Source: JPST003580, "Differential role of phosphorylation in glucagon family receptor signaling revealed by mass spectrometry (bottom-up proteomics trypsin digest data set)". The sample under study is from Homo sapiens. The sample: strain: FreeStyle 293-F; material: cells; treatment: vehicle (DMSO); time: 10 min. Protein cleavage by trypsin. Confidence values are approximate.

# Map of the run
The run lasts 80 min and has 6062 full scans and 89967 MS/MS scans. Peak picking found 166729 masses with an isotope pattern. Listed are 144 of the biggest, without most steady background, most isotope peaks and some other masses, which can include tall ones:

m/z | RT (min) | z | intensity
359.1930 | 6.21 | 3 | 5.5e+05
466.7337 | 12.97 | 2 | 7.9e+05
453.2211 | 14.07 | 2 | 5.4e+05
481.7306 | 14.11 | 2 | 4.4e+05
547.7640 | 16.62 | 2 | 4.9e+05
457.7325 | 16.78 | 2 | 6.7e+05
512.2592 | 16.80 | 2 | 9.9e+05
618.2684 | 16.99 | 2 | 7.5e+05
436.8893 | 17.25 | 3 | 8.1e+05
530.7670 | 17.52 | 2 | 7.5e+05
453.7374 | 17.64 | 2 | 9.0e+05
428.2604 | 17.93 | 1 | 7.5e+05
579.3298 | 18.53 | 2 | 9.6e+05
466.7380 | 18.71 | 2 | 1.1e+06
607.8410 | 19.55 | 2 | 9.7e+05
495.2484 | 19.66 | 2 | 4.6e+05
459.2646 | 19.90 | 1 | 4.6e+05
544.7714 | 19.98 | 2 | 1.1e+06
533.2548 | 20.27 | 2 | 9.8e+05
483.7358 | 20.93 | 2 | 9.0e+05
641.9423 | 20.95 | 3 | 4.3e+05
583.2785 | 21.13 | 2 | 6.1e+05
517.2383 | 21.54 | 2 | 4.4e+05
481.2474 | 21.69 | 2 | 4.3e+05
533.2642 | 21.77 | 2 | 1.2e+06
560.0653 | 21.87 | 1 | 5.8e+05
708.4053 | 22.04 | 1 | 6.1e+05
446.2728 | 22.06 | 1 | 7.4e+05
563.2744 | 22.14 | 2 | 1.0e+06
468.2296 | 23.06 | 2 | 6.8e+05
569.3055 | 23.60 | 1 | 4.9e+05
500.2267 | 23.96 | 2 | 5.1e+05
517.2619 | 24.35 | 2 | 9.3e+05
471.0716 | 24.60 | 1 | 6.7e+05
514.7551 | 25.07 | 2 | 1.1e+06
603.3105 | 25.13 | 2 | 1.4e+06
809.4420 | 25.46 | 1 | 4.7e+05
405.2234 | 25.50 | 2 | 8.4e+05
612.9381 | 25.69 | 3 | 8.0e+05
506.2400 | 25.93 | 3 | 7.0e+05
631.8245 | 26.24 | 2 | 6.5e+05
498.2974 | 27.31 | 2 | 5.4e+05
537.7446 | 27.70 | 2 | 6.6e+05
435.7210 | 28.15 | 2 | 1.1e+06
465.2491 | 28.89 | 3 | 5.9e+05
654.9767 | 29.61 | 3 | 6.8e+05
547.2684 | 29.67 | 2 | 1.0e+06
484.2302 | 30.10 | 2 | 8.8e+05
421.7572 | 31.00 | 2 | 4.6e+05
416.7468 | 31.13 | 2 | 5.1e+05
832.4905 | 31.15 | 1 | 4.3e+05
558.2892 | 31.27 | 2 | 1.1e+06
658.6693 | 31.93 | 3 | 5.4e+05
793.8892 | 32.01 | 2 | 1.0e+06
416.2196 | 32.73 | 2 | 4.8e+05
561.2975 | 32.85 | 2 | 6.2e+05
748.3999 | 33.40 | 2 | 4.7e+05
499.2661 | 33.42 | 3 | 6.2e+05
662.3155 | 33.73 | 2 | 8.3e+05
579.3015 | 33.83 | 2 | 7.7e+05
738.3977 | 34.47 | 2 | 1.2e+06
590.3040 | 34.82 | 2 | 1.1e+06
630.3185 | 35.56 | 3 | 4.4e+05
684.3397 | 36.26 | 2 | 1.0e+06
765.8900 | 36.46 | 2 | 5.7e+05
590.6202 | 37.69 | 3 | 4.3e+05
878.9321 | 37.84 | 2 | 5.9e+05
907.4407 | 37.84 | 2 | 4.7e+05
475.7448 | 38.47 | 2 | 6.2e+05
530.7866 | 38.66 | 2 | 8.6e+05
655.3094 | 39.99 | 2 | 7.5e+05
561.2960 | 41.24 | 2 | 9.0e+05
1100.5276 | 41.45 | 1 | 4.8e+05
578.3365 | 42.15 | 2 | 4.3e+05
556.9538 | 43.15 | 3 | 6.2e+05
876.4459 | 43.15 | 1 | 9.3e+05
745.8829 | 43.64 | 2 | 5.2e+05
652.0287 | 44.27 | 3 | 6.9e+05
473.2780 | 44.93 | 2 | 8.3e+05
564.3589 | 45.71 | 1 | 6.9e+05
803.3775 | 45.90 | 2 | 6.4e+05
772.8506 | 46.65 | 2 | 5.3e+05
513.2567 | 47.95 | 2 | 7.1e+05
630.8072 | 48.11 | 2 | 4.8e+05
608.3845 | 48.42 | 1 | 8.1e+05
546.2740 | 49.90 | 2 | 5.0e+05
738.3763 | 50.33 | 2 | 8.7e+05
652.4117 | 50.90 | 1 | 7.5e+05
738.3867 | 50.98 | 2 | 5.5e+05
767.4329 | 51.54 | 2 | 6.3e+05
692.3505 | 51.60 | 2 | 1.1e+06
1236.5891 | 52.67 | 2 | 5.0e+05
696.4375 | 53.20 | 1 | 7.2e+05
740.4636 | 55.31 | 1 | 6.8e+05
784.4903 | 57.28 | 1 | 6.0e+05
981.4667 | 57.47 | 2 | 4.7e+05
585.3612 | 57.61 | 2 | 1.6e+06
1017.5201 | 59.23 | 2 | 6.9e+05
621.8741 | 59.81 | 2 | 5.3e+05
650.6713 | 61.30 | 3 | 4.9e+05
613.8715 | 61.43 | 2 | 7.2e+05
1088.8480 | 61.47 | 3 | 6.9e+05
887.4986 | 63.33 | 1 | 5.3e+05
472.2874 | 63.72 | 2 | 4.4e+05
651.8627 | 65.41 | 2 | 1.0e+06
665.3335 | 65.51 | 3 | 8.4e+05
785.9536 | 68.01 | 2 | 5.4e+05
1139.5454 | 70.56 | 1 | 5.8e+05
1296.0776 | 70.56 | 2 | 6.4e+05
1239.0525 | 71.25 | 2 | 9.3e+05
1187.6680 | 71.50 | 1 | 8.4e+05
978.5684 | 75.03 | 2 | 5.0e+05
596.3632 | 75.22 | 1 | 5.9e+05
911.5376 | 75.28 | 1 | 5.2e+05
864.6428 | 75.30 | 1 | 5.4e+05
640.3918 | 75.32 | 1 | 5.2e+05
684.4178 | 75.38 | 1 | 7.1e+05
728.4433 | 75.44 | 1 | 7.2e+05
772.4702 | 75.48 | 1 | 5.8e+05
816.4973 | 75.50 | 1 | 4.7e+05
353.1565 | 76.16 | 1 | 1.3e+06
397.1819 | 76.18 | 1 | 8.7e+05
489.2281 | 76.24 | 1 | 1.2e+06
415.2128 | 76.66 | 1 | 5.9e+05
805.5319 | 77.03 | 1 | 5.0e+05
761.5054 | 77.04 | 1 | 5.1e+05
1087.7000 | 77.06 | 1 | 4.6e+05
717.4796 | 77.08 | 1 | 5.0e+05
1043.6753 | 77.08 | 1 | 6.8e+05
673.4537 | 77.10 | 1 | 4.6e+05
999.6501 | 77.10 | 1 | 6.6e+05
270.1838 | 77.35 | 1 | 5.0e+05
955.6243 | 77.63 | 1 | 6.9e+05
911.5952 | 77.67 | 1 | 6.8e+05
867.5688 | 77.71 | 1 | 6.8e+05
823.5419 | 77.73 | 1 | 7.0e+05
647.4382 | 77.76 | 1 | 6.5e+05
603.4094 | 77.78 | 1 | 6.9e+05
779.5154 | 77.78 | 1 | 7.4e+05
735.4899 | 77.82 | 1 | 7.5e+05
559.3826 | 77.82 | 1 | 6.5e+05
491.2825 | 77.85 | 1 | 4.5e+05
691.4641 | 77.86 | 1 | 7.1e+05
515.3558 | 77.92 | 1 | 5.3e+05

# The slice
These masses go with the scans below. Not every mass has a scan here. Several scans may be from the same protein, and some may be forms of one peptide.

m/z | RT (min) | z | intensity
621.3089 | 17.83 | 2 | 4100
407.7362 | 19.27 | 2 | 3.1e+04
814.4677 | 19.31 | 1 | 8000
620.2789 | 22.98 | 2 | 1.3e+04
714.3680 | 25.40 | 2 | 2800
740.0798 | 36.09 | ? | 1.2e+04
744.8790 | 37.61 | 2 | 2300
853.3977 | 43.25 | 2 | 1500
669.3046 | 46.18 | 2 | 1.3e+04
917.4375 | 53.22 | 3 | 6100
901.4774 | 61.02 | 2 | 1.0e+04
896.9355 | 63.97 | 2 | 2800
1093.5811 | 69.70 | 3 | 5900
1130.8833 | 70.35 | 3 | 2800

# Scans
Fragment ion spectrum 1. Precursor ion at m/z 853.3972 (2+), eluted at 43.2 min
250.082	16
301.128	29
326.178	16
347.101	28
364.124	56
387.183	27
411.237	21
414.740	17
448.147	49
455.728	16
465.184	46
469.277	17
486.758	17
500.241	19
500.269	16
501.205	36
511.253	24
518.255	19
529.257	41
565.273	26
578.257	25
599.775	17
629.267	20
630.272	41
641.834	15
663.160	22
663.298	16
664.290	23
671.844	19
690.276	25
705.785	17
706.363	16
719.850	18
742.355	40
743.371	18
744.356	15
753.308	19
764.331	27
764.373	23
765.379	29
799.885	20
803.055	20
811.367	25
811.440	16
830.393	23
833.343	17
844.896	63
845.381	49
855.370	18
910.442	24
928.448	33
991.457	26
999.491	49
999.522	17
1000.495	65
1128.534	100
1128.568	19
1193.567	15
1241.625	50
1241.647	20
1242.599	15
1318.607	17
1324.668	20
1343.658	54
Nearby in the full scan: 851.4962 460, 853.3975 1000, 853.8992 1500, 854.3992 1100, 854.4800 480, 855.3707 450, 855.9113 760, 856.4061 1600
Identified fragments: 1128.534 -> b_10; 844.896 -> p-17^2; 364.124 -> y_3; 1241.625 -> b_11; 448.147 -> y_4-17; 999.491 -> b_9; 465.184 -> y_4; 742.355 -> b_6; 501.205 -> b_4; 928.448 -> b_8; 301.128 -> int(YH); 347.101 -> y_3-17; 578.257 -> y_5; 811.367 -> b_7-18; 690.276 -> y_6-17; 910.442 -> b_8-18; 764.373 -> b_14^2; 1324.668 -> b_12-18; 629.267 -> b_5; 500.241 -> b_9^2; 671.844 -> b_12^2; 719.850 -> b_13-18^2; 250.082 -> y_2; 455.728 -> b_8-18^2
Proposed sequence: AYHEQLSVAEITNAC(+57.02), 0.99
From: Tubulin alpha-1B chain (TUBA1B, P68363) (or a close relative)

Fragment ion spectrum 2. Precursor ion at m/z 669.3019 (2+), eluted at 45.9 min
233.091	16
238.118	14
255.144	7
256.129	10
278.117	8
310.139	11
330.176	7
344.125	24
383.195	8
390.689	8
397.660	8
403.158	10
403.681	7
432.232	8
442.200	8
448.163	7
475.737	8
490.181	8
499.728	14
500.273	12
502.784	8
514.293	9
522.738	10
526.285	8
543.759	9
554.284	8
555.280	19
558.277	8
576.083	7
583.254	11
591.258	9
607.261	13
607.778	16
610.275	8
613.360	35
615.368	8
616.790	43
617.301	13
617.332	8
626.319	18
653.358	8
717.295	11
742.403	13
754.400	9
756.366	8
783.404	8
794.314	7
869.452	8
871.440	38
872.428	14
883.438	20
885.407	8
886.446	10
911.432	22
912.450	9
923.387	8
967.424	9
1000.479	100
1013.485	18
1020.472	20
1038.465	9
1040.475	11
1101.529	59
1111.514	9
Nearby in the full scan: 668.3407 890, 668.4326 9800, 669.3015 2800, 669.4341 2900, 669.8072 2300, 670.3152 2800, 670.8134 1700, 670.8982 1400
Identified fragments: 555.280 -> b_5; 626.319 -> b_6; 310.139 -> y_2; 583.254 -> y_4; 442.200 -> b_4
Proposed sequence: ESPQLAELC(+57.02)YQ, 0.55 / other, 0.45
From: Nuclear pore complex protein Nup205 (NUP205, Q92621), if the peptide is right

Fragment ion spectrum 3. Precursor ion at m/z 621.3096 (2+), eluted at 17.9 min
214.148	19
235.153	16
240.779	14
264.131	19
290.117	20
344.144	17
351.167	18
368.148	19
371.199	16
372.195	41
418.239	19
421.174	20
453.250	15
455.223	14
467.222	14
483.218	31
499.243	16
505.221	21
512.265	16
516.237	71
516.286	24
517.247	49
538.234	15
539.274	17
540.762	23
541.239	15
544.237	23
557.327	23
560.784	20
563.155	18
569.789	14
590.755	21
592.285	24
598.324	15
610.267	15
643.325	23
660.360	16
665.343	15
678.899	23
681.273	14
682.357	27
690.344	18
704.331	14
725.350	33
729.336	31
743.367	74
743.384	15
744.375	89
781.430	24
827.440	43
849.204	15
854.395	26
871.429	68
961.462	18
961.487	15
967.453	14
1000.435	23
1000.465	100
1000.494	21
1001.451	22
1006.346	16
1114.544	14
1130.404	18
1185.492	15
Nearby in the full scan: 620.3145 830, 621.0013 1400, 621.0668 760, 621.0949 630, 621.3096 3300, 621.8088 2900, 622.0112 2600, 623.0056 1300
Identified fragments: none made
Proposed sequence: none found

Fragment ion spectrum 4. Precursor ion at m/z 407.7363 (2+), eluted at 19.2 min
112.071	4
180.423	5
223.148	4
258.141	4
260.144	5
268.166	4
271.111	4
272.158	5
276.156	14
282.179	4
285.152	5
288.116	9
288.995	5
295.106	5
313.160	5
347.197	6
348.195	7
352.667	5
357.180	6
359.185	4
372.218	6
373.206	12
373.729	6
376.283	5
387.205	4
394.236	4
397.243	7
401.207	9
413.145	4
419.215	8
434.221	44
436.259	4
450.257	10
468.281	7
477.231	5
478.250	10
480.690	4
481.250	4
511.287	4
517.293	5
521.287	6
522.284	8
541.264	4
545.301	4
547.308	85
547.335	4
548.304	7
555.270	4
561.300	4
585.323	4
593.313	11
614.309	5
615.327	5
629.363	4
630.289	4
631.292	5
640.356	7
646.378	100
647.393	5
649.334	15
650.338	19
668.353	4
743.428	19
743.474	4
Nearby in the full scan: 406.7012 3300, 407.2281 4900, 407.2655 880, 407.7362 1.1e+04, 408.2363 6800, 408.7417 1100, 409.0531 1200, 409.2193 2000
Identified fragments: 646.378 -> y_6; 547.308 -> y_5; 434.221 -> y_4; 743.428 -> y_7; 276.156 -> y_2; 288.116 -> int(SAE); 397.243 -> int(PVIS); 468.281 -> b_5; 372.218 -> y_7^2; 347.197 -> y_3; 272.158 -> int(ISA); 258.141 -> y_2-18; 668.353 -> b_7; 268.166 -> b_3
Proposed sequence: APVISAEK, 0.99
From: Tubulin alpha-1B chain (TUBA1B, P68363) (or a close relative)

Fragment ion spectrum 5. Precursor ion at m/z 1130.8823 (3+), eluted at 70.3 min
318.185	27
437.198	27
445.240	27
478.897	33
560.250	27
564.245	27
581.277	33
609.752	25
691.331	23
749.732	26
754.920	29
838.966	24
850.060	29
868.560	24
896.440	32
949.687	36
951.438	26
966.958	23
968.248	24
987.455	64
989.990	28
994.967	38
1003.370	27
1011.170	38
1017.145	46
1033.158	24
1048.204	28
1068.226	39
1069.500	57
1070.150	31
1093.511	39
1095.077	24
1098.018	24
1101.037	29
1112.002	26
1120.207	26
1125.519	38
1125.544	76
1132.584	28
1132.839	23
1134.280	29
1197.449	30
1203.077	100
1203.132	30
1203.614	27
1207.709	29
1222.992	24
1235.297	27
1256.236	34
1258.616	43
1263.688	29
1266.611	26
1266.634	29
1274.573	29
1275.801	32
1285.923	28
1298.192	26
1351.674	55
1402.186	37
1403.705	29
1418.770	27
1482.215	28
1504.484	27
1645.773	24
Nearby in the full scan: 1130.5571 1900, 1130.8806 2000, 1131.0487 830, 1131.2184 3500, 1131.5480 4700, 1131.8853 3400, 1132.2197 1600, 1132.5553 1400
Identified fragments: 987.455 -> b_9; 1069.500 -> y_30^3; 1351.674 -> y_26^2; 1402.186 -> y_27^2; 1403.705 -> b_13; 989.990 -> b_18^2; 1482.215 -> y_28^2; 1266.611 -> y_24^2
Proposed sequence: LADQC(+57.02)TGLQGFLVFHSFGGGTGSGFTSLLMER, 0.60 / other, 0.40
From: Tubulin alpha-1B chain (TUBA1B, P68363) (or a close relative), if the peptide is right

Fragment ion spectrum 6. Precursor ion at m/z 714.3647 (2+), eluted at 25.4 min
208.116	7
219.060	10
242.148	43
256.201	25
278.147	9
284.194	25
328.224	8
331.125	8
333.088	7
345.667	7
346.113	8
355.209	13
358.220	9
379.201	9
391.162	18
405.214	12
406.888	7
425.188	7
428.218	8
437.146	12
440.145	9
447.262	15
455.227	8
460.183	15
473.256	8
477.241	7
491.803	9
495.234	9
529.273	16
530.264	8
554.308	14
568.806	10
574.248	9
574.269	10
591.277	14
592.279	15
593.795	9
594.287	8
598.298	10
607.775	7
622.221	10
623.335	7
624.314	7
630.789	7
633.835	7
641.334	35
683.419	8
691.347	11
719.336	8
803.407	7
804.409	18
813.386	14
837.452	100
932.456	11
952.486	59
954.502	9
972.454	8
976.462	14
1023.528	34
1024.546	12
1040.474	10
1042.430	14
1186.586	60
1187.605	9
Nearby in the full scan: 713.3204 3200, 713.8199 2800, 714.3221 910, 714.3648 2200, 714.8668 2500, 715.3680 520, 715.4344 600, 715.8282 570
Identified fragments: 837.452 -> y_8; 1186.586 -> y_11; 952.486 -> y_9; 242.148 -> b_2; 641.334 -> y_6; 1023.528 -> y_10; 554.308 -> y_5; 591.277 -> b_5; 355.209 -> y_3; 405.214 -> b_3; 574.248 -> b_5-17; 593.795 -> y_11^2; 624.314 -> y_6-17; 623.335 -> y_6-18
Proposed sequence: LQYADPVSAQHAK, 0.99
From: Polypyrimidine tract-binding protein 1 (PTBP1, P26599)

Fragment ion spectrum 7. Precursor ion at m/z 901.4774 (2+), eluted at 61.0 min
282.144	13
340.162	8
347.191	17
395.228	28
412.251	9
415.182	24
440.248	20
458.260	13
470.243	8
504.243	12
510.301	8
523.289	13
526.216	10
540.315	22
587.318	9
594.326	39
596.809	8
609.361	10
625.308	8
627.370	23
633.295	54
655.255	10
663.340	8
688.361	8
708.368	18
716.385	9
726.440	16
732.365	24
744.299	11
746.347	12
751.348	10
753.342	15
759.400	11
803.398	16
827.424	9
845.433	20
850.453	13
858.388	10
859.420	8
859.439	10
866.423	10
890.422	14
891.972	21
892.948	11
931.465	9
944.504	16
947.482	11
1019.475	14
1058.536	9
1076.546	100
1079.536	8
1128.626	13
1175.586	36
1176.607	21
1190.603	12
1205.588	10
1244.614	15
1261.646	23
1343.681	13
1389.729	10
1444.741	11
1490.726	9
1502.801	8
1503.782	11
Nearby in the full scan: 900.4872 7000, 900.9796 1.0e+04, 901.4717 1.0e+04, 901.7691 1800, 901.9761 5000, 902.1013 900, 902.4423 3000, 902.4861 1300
Identified fragments: 1175.586 -> y_10; 627.370 -> b_6; 347.191 -> y_3; 726.440 -> b_7; 947.482 -> y_8; 609.361 -> b_6-18; 827.424 -> b_15-17^2; 1490.726 -> y_13; 688.361 -> y_12^2; 663.340 -> b_12-17^2
Proposed sequence: VLVDSLVEDDRTLQSL, 0.75 / other, 0.25
From: Nuclear pore complex protein Nup205 (NUP205, Q92621), if the peptide is right

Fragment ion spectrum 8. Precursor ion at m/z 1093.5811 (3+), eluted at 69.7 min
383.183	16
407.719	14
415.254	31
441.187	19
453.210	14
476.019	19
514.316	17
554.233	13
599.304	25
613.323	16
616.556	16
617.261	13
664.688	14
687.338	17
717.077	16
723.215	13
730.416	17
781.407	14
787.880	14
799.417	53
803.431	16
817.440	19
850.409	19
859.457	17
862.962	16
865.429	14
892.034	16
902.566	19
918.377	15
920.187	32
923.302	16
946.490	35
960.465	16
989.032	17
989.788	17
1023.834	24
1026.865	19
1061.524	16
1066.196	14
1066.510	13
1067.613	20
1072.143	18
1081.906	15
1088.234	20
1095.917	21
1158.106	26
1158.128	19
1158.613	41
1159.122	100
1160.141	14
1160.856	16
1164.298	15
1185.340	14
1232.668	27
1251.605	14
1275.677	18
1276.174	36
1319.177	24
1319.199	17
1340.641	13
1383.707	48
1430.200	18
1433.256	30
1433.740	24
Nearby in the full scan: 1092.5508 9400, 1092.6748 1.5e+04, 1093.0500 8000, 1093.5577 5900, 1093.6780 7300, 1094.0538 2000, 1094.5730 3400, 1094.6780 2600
Identified fragments: 799.417 -> b_8-18; 946.490 -> b_9-18; 415.254 -> b_4; 817.440 -> b_8; 1158.128 -> y_21^2; 514.316 -> b_5; 803.431 -> y_13^2
Proposed sequence: ISTLVESSFPSNLGAGLRPPGFDPYLQFLR, 0.60 / other, 0.40
From: Nuclear pore complex protein Nup205 (NUP205, Q92621), if the peptide is right

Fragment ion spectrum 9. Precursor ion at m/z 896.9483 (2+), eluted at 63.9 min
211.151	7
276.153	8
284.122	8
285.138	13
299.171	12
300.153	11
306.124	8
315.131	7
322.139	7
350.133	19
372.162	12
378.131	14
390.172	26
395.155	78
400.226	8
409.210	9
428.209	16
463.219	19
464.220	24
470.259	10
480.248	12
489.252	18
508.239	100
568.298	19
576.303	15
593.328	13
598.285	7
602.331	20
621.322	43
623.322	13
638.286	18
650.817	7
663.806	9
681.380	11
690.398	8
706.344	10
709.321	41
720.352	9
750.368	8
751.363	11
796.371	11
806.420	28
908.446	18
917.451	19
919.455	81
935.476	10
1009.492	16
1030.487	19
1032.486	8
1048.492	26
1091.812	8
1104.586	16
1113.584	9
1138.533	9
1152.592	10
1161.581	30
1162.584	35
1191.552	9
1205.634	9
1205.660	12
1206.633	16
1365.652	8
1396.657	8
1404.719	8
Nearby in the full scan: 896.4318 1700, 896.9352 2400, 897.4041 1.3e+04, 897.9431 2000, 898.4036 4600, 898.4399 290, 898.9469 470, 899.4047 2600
Identified fragments: 806.420 -> y_7; 390.172 -> y_3; 602.331 -> y_5; 917.451 -> y_8-17; 489.252 -> y_4; 428.209 -> b_4; 1104.586 -> y_10; 372.162 -> y_3-18; 796.371 -> y_14-17^2; 300.153 -> b_3; 1205.634 -> y_11; 1191.552 -> b_11; 1365.652 -> y_12
Proposed sequence: LADQC(+57.02)TGLQGFLVFHS, 0.90
From: Tubulin alpha-1B chain (TUBA1B, P68363) (or a close relative)

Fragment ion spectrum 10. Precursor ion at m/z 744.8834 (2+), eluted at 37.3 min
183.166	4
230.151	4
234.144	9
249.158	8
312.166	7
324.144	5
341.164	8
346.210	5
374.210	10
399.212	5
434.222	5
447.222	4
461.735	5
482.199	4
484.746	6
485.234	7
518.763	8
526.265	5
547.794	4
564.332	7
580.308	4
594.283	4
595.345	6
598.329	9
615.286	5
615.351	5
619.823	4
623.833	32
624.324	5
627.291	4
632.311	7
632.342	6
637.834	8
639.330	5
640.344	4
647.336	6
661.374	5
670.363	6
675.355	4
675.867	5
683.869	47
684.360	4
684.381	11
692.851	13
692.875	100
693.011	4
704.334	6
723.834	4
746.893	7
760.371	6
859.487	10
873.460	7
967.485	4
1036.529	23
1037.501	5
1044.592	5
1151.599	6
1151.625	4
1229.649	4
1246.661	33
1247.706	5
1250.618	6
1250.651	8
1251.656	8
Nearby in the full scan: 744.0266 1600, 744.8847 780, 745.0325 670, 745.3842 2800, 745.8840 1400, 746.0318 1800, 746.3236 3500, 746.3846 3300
Identified fragments: 1246.661 -> y_10; 623.833 -> y_10^2; 1036.529 -> y_8; 374.210 -> int(PIY); 518.763 -> y_8^2; 873.460 -> y_7; 632.311 -> y_5; 312.166 -> a_3; 760.371 -> y_6; 615.286 -> y_5-17; 615.351 -> int(PIYIQ); 1229.649 -> y_10-17
Proposed sequence: (+57.02)-GQPIYIQFSNHK, 0.35 / other, 0.65
From: Polypyrimidine tract-binding protein 1 (PTBP1, P26599), if the peptide is right

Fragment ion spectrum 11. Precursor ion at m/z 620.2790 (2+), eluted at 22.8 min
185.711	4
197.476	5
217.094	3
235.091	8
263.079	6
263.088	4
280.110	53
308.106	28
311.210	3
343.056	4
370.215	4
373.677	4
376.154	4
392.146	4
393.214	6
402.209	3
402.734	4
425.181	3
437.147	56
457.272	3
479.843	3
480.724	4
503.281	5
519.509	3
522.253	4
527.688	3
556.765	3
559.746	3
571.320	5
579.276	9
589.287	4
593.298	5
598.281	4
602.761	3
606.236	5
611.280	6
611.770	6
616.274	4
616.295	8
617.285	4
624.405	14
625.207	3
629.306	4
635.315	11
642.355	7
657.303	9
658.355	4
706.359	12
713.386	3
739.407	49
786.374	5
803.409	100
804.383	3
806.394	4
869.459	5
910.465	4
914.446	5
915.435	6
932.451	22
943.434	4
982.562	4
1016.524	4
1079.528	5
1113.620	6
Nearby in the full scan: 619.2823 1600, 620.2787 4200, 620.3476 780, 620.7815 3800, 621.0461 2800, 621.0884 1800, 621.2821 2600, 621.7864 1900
Identified fragments: 803.409 -> y_7; 437.147 -> b_3; 280.110 -> a_2; 739.407 -> y_7-64; 308.106 -> b_2; 932.451 -> y_8; 706.359 -> y_6; 635.315 -> y_5; 657.303 -> int(PANQM(+15.99)V); 642.355 -> y_6-64; 915.435 -> y_8-17; 611.280 -> p-18^2; 611.770 -> p-17^2; 393.214 -> y_3; 1079.528 -> y_9; 786.374 -> y_7-17; 914.446 -> y_8-18; 571.320 -> y_5-64; 402.209 -> y_7^2
Proposed sequence: C(+57.02)FEPANQM(+15.99)VK, 0.99
From: Tubulin alpha-1B chain (TUBA1B, P68363) (or a close relative)

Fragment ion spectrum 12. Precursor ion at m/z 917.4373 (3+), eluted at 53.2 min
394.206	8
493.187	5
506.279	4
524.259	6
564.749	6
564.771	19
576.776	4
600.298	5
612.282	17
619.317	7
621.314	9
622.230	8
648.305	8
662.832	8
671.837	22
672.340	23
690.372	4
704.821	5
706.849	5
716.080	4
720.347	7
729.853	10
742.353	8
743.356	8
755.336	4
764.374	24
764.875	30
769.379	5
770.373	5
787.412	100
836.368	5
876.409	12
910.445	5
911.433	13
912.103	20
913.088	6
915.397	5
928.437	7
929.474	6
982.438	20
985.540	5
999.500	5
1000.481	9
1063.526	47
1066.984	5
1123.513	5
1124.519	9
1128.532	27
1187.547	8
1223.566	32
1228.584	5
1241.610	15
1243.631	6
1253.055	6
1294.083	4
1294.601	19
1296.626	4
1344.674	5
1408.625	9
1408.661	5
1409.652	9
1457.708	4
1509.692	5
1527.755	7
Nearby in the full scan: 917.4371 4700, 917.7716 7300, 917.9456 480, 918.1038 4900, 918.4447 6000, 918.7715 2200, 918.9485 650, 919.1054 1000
Against scan 1, this peptide measures about 1044.51 Da heavier. Shared peaks include scan 1's b_6, b_8, b_9, b_10, b_11, b_12^2 and b_14^2. Shifted by that mass: that scan's y_2 to 1294.601 (y_11 here), y_3 to 1408.625 (y_12 here), y_4 to 1509.692 (y_13 here).
Identified fragments: 787.412 -> y_7; 1063.526 -> y_9; 1223.566 -> y_10; 764.875 -> b_14^2 M+1; 1128.532 -> b_10; 764.374 -> b_14^2; 672.340 -> b_12^2 M+1; 671.837 -> b_12^2; 982.438 -> b_17^2; 1294.601 -> y_11; 564.771 -> b_10^2; 612.282 -> y_10^2; 1241.610 -> b_11; 911.433 -> p-18^3; 876.409 -> y_15^2; 621.314 -> b_11^2; 1408.625 -> y_12; 394.206 -> y_7^2; 662.832 -> b_12-18^2; 742.353 -> b_6; 1187.547 -> b_21^2; 619.317 -> y_5; 928.437 -> b_8; 720.347 -> b_13-17^2; 1527.755 -> b_14; 1253.055 -> b_22^2; 770.373 -> y_7-17; 910.445 -> b_8-18; 1123.513 -> b_20^2; 704.821 -> y_12^2; 493.187 -> int(NAC(+57.02)F); 999.500 -> b_9; 1509.692 -> y_13; 1294.083 -> b_23-17^2; 755.336 -> y_13^2; 690.372 -> y_6
Proposed sequence: AYHEQLSVAEITNAC(+57.02)FEPANQMVK, 0.99
From: Tubulin alpha-1B chain (TUBA1B, P68363) (or a close relative)

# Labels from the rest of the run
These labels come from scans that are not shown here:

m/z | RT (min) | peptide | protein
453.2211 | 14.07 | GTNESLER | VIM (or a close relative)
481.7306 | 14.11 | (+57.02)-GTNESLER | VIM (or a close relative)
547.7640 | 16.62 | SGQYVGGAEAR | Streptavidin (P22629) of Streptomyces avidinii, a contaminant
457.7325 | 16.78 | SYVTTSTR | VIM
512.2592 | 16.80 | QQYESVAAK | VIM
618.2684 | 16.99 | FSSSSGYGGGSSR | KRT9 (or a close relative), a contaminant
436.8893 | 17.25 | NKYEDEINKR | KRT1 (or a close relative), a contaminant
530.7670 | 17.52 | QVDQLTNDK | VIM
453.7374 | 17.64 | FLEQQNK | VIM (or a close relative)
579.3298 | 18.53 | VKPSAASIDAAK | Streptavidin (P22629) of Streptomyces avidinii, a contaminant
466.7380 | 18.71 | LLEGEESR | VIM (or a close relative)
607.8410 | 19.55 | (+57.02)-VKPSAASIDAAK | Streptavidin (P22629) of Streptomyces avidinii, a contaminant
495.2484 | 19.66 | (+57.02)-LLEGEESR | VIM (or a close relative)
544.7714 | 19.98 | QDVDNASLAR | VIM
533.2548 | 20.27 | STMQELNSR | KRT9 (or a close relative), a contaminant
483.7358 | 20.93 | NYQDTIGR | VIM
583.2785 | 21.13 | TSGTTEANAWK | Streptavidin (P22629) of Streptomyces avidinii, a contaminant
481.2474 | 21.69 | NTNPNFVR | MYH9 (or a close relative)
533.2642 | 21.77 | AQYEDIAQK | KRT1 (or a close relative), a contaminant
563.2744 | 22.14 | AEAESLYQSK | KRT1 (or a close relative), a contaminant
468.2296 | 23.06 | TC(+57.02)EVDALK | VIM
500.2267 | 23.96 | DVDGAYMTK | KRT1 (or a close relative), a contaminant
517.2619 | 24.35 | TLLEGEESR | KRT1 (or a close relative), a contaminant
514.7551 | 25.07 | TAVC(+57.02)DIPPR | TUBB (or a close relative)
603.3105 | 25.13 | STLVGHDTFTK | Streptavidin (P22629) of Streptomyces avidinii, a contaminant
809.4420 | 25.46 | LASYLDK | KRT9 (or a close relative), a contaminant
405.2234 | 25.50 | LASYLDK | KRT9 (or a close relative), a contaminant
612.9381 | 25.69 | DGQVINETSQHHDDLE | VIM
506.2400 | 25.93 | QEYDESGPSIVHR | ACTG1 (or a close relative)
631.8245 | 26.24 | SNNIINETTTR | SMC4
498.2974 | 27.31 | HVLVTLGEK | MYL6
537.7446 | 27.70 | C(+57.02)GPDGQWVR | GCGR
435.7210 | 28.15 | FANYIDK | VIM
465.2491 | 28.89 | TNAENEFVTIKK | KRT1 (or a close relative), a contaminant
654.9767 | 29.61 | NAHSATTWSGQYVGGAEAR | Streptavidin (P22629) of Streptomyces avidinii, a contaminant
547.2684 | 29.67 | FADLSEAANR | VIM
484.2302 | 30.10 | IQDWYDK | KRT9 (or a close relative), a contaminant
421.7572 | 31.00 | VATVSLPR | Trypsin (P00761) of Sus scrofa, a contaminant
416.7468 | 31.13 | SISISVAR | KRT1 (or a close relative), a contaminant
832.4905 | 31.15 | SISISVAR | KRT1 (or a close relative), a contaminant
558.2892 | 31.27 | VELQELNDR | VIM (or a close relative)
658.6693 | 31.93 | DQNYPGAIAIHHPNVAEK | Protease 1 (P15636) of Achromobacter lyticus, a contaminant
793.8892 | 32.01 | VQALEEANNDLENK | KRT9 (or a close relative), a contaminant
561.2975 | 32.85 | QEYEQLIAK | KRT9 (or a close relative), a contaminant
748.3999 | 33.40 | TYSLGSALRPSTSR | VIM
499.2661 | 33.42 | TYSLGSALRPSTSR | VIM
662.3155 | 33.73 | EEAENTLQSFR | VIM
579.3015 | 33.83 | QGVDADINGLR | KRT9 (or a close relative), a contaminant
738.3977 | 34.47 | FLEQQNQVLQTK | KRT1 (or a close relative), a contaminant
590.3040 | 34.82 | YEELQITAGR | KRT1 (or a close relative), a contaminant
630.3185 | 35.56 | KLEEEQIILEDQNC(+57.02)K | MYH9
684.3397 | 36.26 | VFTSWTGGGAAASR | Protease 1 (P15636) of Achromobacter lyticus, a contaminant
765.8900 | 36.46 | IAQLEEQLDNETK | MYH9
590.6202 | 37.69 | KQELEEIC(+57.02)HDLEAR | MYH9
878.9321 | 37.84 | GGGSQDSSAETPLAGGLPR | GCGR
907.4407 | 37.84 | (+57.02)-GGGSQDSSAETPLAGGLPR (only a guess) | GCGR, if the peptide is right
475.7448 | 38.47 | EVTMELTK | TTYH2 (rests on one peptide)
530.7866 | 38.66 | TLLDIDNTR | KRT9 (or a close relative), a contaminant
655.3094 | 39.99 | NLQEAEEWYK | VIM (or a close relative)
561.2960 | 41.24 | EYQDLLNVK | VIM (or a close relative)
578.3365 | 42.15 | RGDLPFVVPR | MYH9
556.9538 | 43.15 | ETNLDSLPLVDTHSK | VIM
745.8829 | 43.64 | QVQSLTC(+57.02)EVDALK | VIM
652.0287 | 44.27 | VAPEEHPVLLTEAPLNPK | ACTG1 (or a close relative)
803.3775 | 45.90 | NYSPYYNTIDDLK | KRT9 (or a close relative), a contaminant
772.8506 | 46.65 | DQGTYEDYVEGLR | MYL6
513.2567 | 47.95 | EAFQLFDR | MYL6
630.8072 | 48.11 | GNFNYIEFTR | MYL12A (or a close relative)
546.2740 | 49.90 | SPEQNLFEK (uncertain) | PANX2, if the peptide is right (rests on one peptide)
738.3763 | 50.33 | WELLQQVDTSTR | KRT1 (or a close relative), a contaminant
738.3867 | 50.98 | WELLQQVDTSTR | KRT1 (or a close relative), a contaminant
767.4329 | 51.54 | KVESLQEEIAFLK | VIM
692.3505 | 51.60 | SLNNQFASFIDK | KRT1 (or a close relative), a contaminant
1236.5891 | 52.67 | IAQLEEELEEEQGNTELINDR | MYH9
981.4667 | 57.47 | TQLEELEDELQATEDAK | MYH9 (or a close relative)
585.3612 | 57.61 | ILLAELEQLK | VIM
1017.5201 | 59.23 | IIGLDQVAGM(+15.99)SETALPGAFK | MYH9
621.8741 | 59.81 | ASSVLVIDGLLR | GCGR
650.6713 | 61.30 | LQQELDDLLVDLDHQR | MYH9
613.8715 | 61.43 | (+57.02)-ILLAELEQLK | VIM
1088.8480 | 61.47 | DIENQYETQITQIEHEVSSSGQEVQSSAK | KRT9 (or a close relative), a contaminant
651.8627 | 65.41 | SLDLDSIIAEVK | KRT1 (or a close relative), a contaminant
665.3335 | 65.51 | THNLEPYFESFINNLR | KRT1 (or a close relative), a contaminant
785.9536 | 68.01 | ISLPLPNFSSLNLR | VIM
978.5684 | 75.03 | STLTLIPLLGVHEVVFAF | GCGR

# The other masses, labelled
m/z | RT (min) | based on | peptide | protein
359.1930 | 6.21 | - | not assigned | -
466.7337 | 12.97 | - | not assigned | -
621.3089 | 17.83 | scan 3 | not assigned | -
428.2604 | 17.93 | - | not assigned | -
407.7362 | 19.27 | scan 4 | APVISAEK | TUBA1B (or a close relative)
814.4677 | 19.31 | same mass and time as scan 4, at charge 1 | APVISAEK | TUBA1B (or a close relative)
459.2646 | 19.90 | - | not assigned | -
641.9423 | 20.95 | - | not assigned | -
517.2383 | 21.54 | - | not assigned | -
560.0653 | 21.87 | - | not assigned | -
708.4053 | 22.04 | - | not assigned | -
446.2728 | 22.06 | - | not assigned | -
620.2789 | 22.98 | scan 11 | C(+57.02)FEPANQM(+15.99)VK | TUBA1B (or a close relative)
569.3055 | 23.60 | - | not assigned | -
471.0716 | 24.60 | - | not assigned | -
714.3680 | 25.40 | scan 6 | LQYADPVSAQHAK | PTBP1
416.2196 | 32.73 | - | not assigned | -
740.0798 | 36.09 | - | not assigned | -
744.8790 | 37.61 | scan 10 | (+57.02)-GQPIYIQFSNHK (only a guess) | PTBP1, if the peptide is right
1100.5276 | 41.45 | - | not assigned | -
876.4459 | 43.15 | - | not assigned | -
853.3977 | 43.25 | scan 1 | AYHEQLSVAEITNAC(+57.02) | TUBA1B (or a close relative)
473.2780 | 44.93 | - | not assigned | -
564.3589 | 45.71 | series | probably an ethoxylated polymer, one of a series 44.026 Da apart in neutral mass | -
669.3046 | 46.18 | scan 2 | ESPQLAELC(+57.02)YQ (uncertain) | NUP205, if the peptide is right
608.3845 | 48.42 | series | probably an ethoxylated polymer, one of a series 44.026 Da apart in neutral mass | -
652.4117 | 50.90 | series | probably an ethoxylated polymer, one of a series 44.026 Da apart in neutral mass | -
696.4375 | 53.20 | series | probably an ethoxylated polymer, one of a series 44.026 Da apart in neutral mass | -
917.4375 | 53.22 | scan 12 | AYHEQLSVAEITNAC(+57.02)FEPANQMVK | TUBA1B (or a close relative)
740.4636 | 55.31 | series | probably an ethoxylated polymer, one of a series 44.026 Da apart in neutral mass | -
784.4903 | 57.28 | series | probably an ethoxylated polymer, one of a series 44.026 Da apart in neutral mass | -
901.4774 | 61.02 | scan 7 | VLVDSLVEDDRTLQSL (uncertain) | NUP205, if the peptide is right
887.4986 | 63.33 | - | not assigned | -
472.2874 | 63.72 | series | probably an ethoxylated polymer, one of a series 44.026 Da apart in neutral mass | -
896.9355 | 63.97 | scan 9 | LADQC(+57.02)TGLQGFLVFHS | TUBA1B (or a close relative)
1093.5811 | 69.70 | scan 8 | ISTLVESSFPSNLGAGLRPPGFDPYLQFLR (uncertain) | NUP205, if the peptide is right
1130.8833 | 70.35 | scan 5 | LADQC(+57.02)TGLQGFLVFHSFGGGTGSGFTSLLMER (uncertain) | TUBA1B (or a close relative), if the peptide is right
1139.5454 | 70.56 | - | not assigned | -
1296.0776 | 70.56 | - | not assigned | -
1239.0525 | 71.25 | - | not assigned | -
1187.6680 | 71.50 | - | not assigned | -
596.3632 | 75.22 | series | probably an ethoxylated polymer, one of a series 44.026 Da apart in neutral mass | -
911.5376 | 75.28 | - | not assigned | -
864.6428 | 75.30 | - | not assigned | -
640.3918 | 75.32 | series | probably an ethoxylated polymer, one of a series 44.026 Da apart in neutral mass | -
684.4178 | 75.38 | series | probably an ethoxylated polymer, one of a series 44.026 Da apart in neutral mass | -
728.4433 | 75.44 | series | probably an ethoxylated polymer, one of a series 44.026 Da apart in neutral mass | -
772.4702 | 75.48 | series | probably an ethoxylated polymer, one of a series 44.026 Da apart in neutral mass | -
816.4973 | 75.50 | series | probably an ethoxylated polymer, one of a series 44.026 Da apart in neutral mass | -
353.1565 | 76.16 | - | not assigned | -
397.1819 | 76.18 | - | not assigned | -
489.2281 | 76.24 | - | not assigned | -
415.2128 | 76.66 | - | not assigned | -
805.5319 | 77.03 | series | probably an ethoxylated polymer, one of a series 44.026 Da apart in neutral mass | -
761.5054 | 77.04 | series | probably an ethoxylated polymer, one of a series 44.026 Da apart in neutral mass | -
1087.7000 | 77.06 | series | probably an ethoxylated polymer, one of a series 44.026 Da apart in neutral mass | -
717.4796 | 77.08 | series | probably an ethoxylated polymer, one of a series 44.026 Da apart in neutral mass | -
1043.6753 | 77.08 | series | probably an ethoxylated polymer, one of a series 44.026 Da apart in neutral mass | -
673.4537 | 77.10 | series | probably an ethoxylated polymer, one of a series 44.026 Da apart in neutral mass | -
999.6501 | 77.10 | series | probably an ethoxylated polymer, one of a series 44.026 Da apart in neutral mass | -
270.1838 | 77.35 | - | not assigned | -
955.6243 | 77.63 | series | probably an ethoxylated polymer, one of a series 44.026 Da apart in neutral mass | -
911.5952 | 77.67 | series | probably an ethoxylated polymer, one of a series 44.026 Da apart in neutral mass | -
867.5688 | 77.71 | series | probably an ethoxylated polymer, one of a series 44.026 Da apart in neutral mass | -
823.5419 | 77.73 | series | probably an ethoxylated polymer, one of a series 44.026 Da apart in neutral mass | -
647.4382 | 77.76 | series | probably an ethoxylated polymer, one of a series 44.026 Da apart in neutral mass | -
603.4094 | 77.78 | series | probably an ethoxylated polymer, one of a series 44.026 Da apart in neutral mass | -
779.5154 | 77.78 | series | probably an ethoxylated polymer, one of a series 44.026 Da apart in neutral mass | -
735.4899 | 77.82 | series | probably an ethoxylated polymer, one of a series 44.026 Da apart in neutral mass | -
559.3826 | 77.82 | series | probably an ethoxylated polymer, one of a series 44.026 Da apart in neutral mass | -
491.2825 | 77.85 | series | probably an ethoxylated polymer, one of a series 44.026 Da apart in neutral mass | -
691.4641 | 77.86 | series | probably an ethoxylated polymer, one of a series 44.026 Da apart in neutral mass | -
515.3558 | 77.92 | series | probably an ethoxylated polymer, one of a series 44.026 Da apart in neutral mass | -

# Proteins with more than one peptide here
- Scans 1, 4, 9, 11 and 12: 5 peptides of Tubulin alpha-1B chain (TUBA1B, P68363). These scans cover residues 125-140 and 273-304 of its 451 residues. Each could also come from a close relative. Scan 5 may belong here too.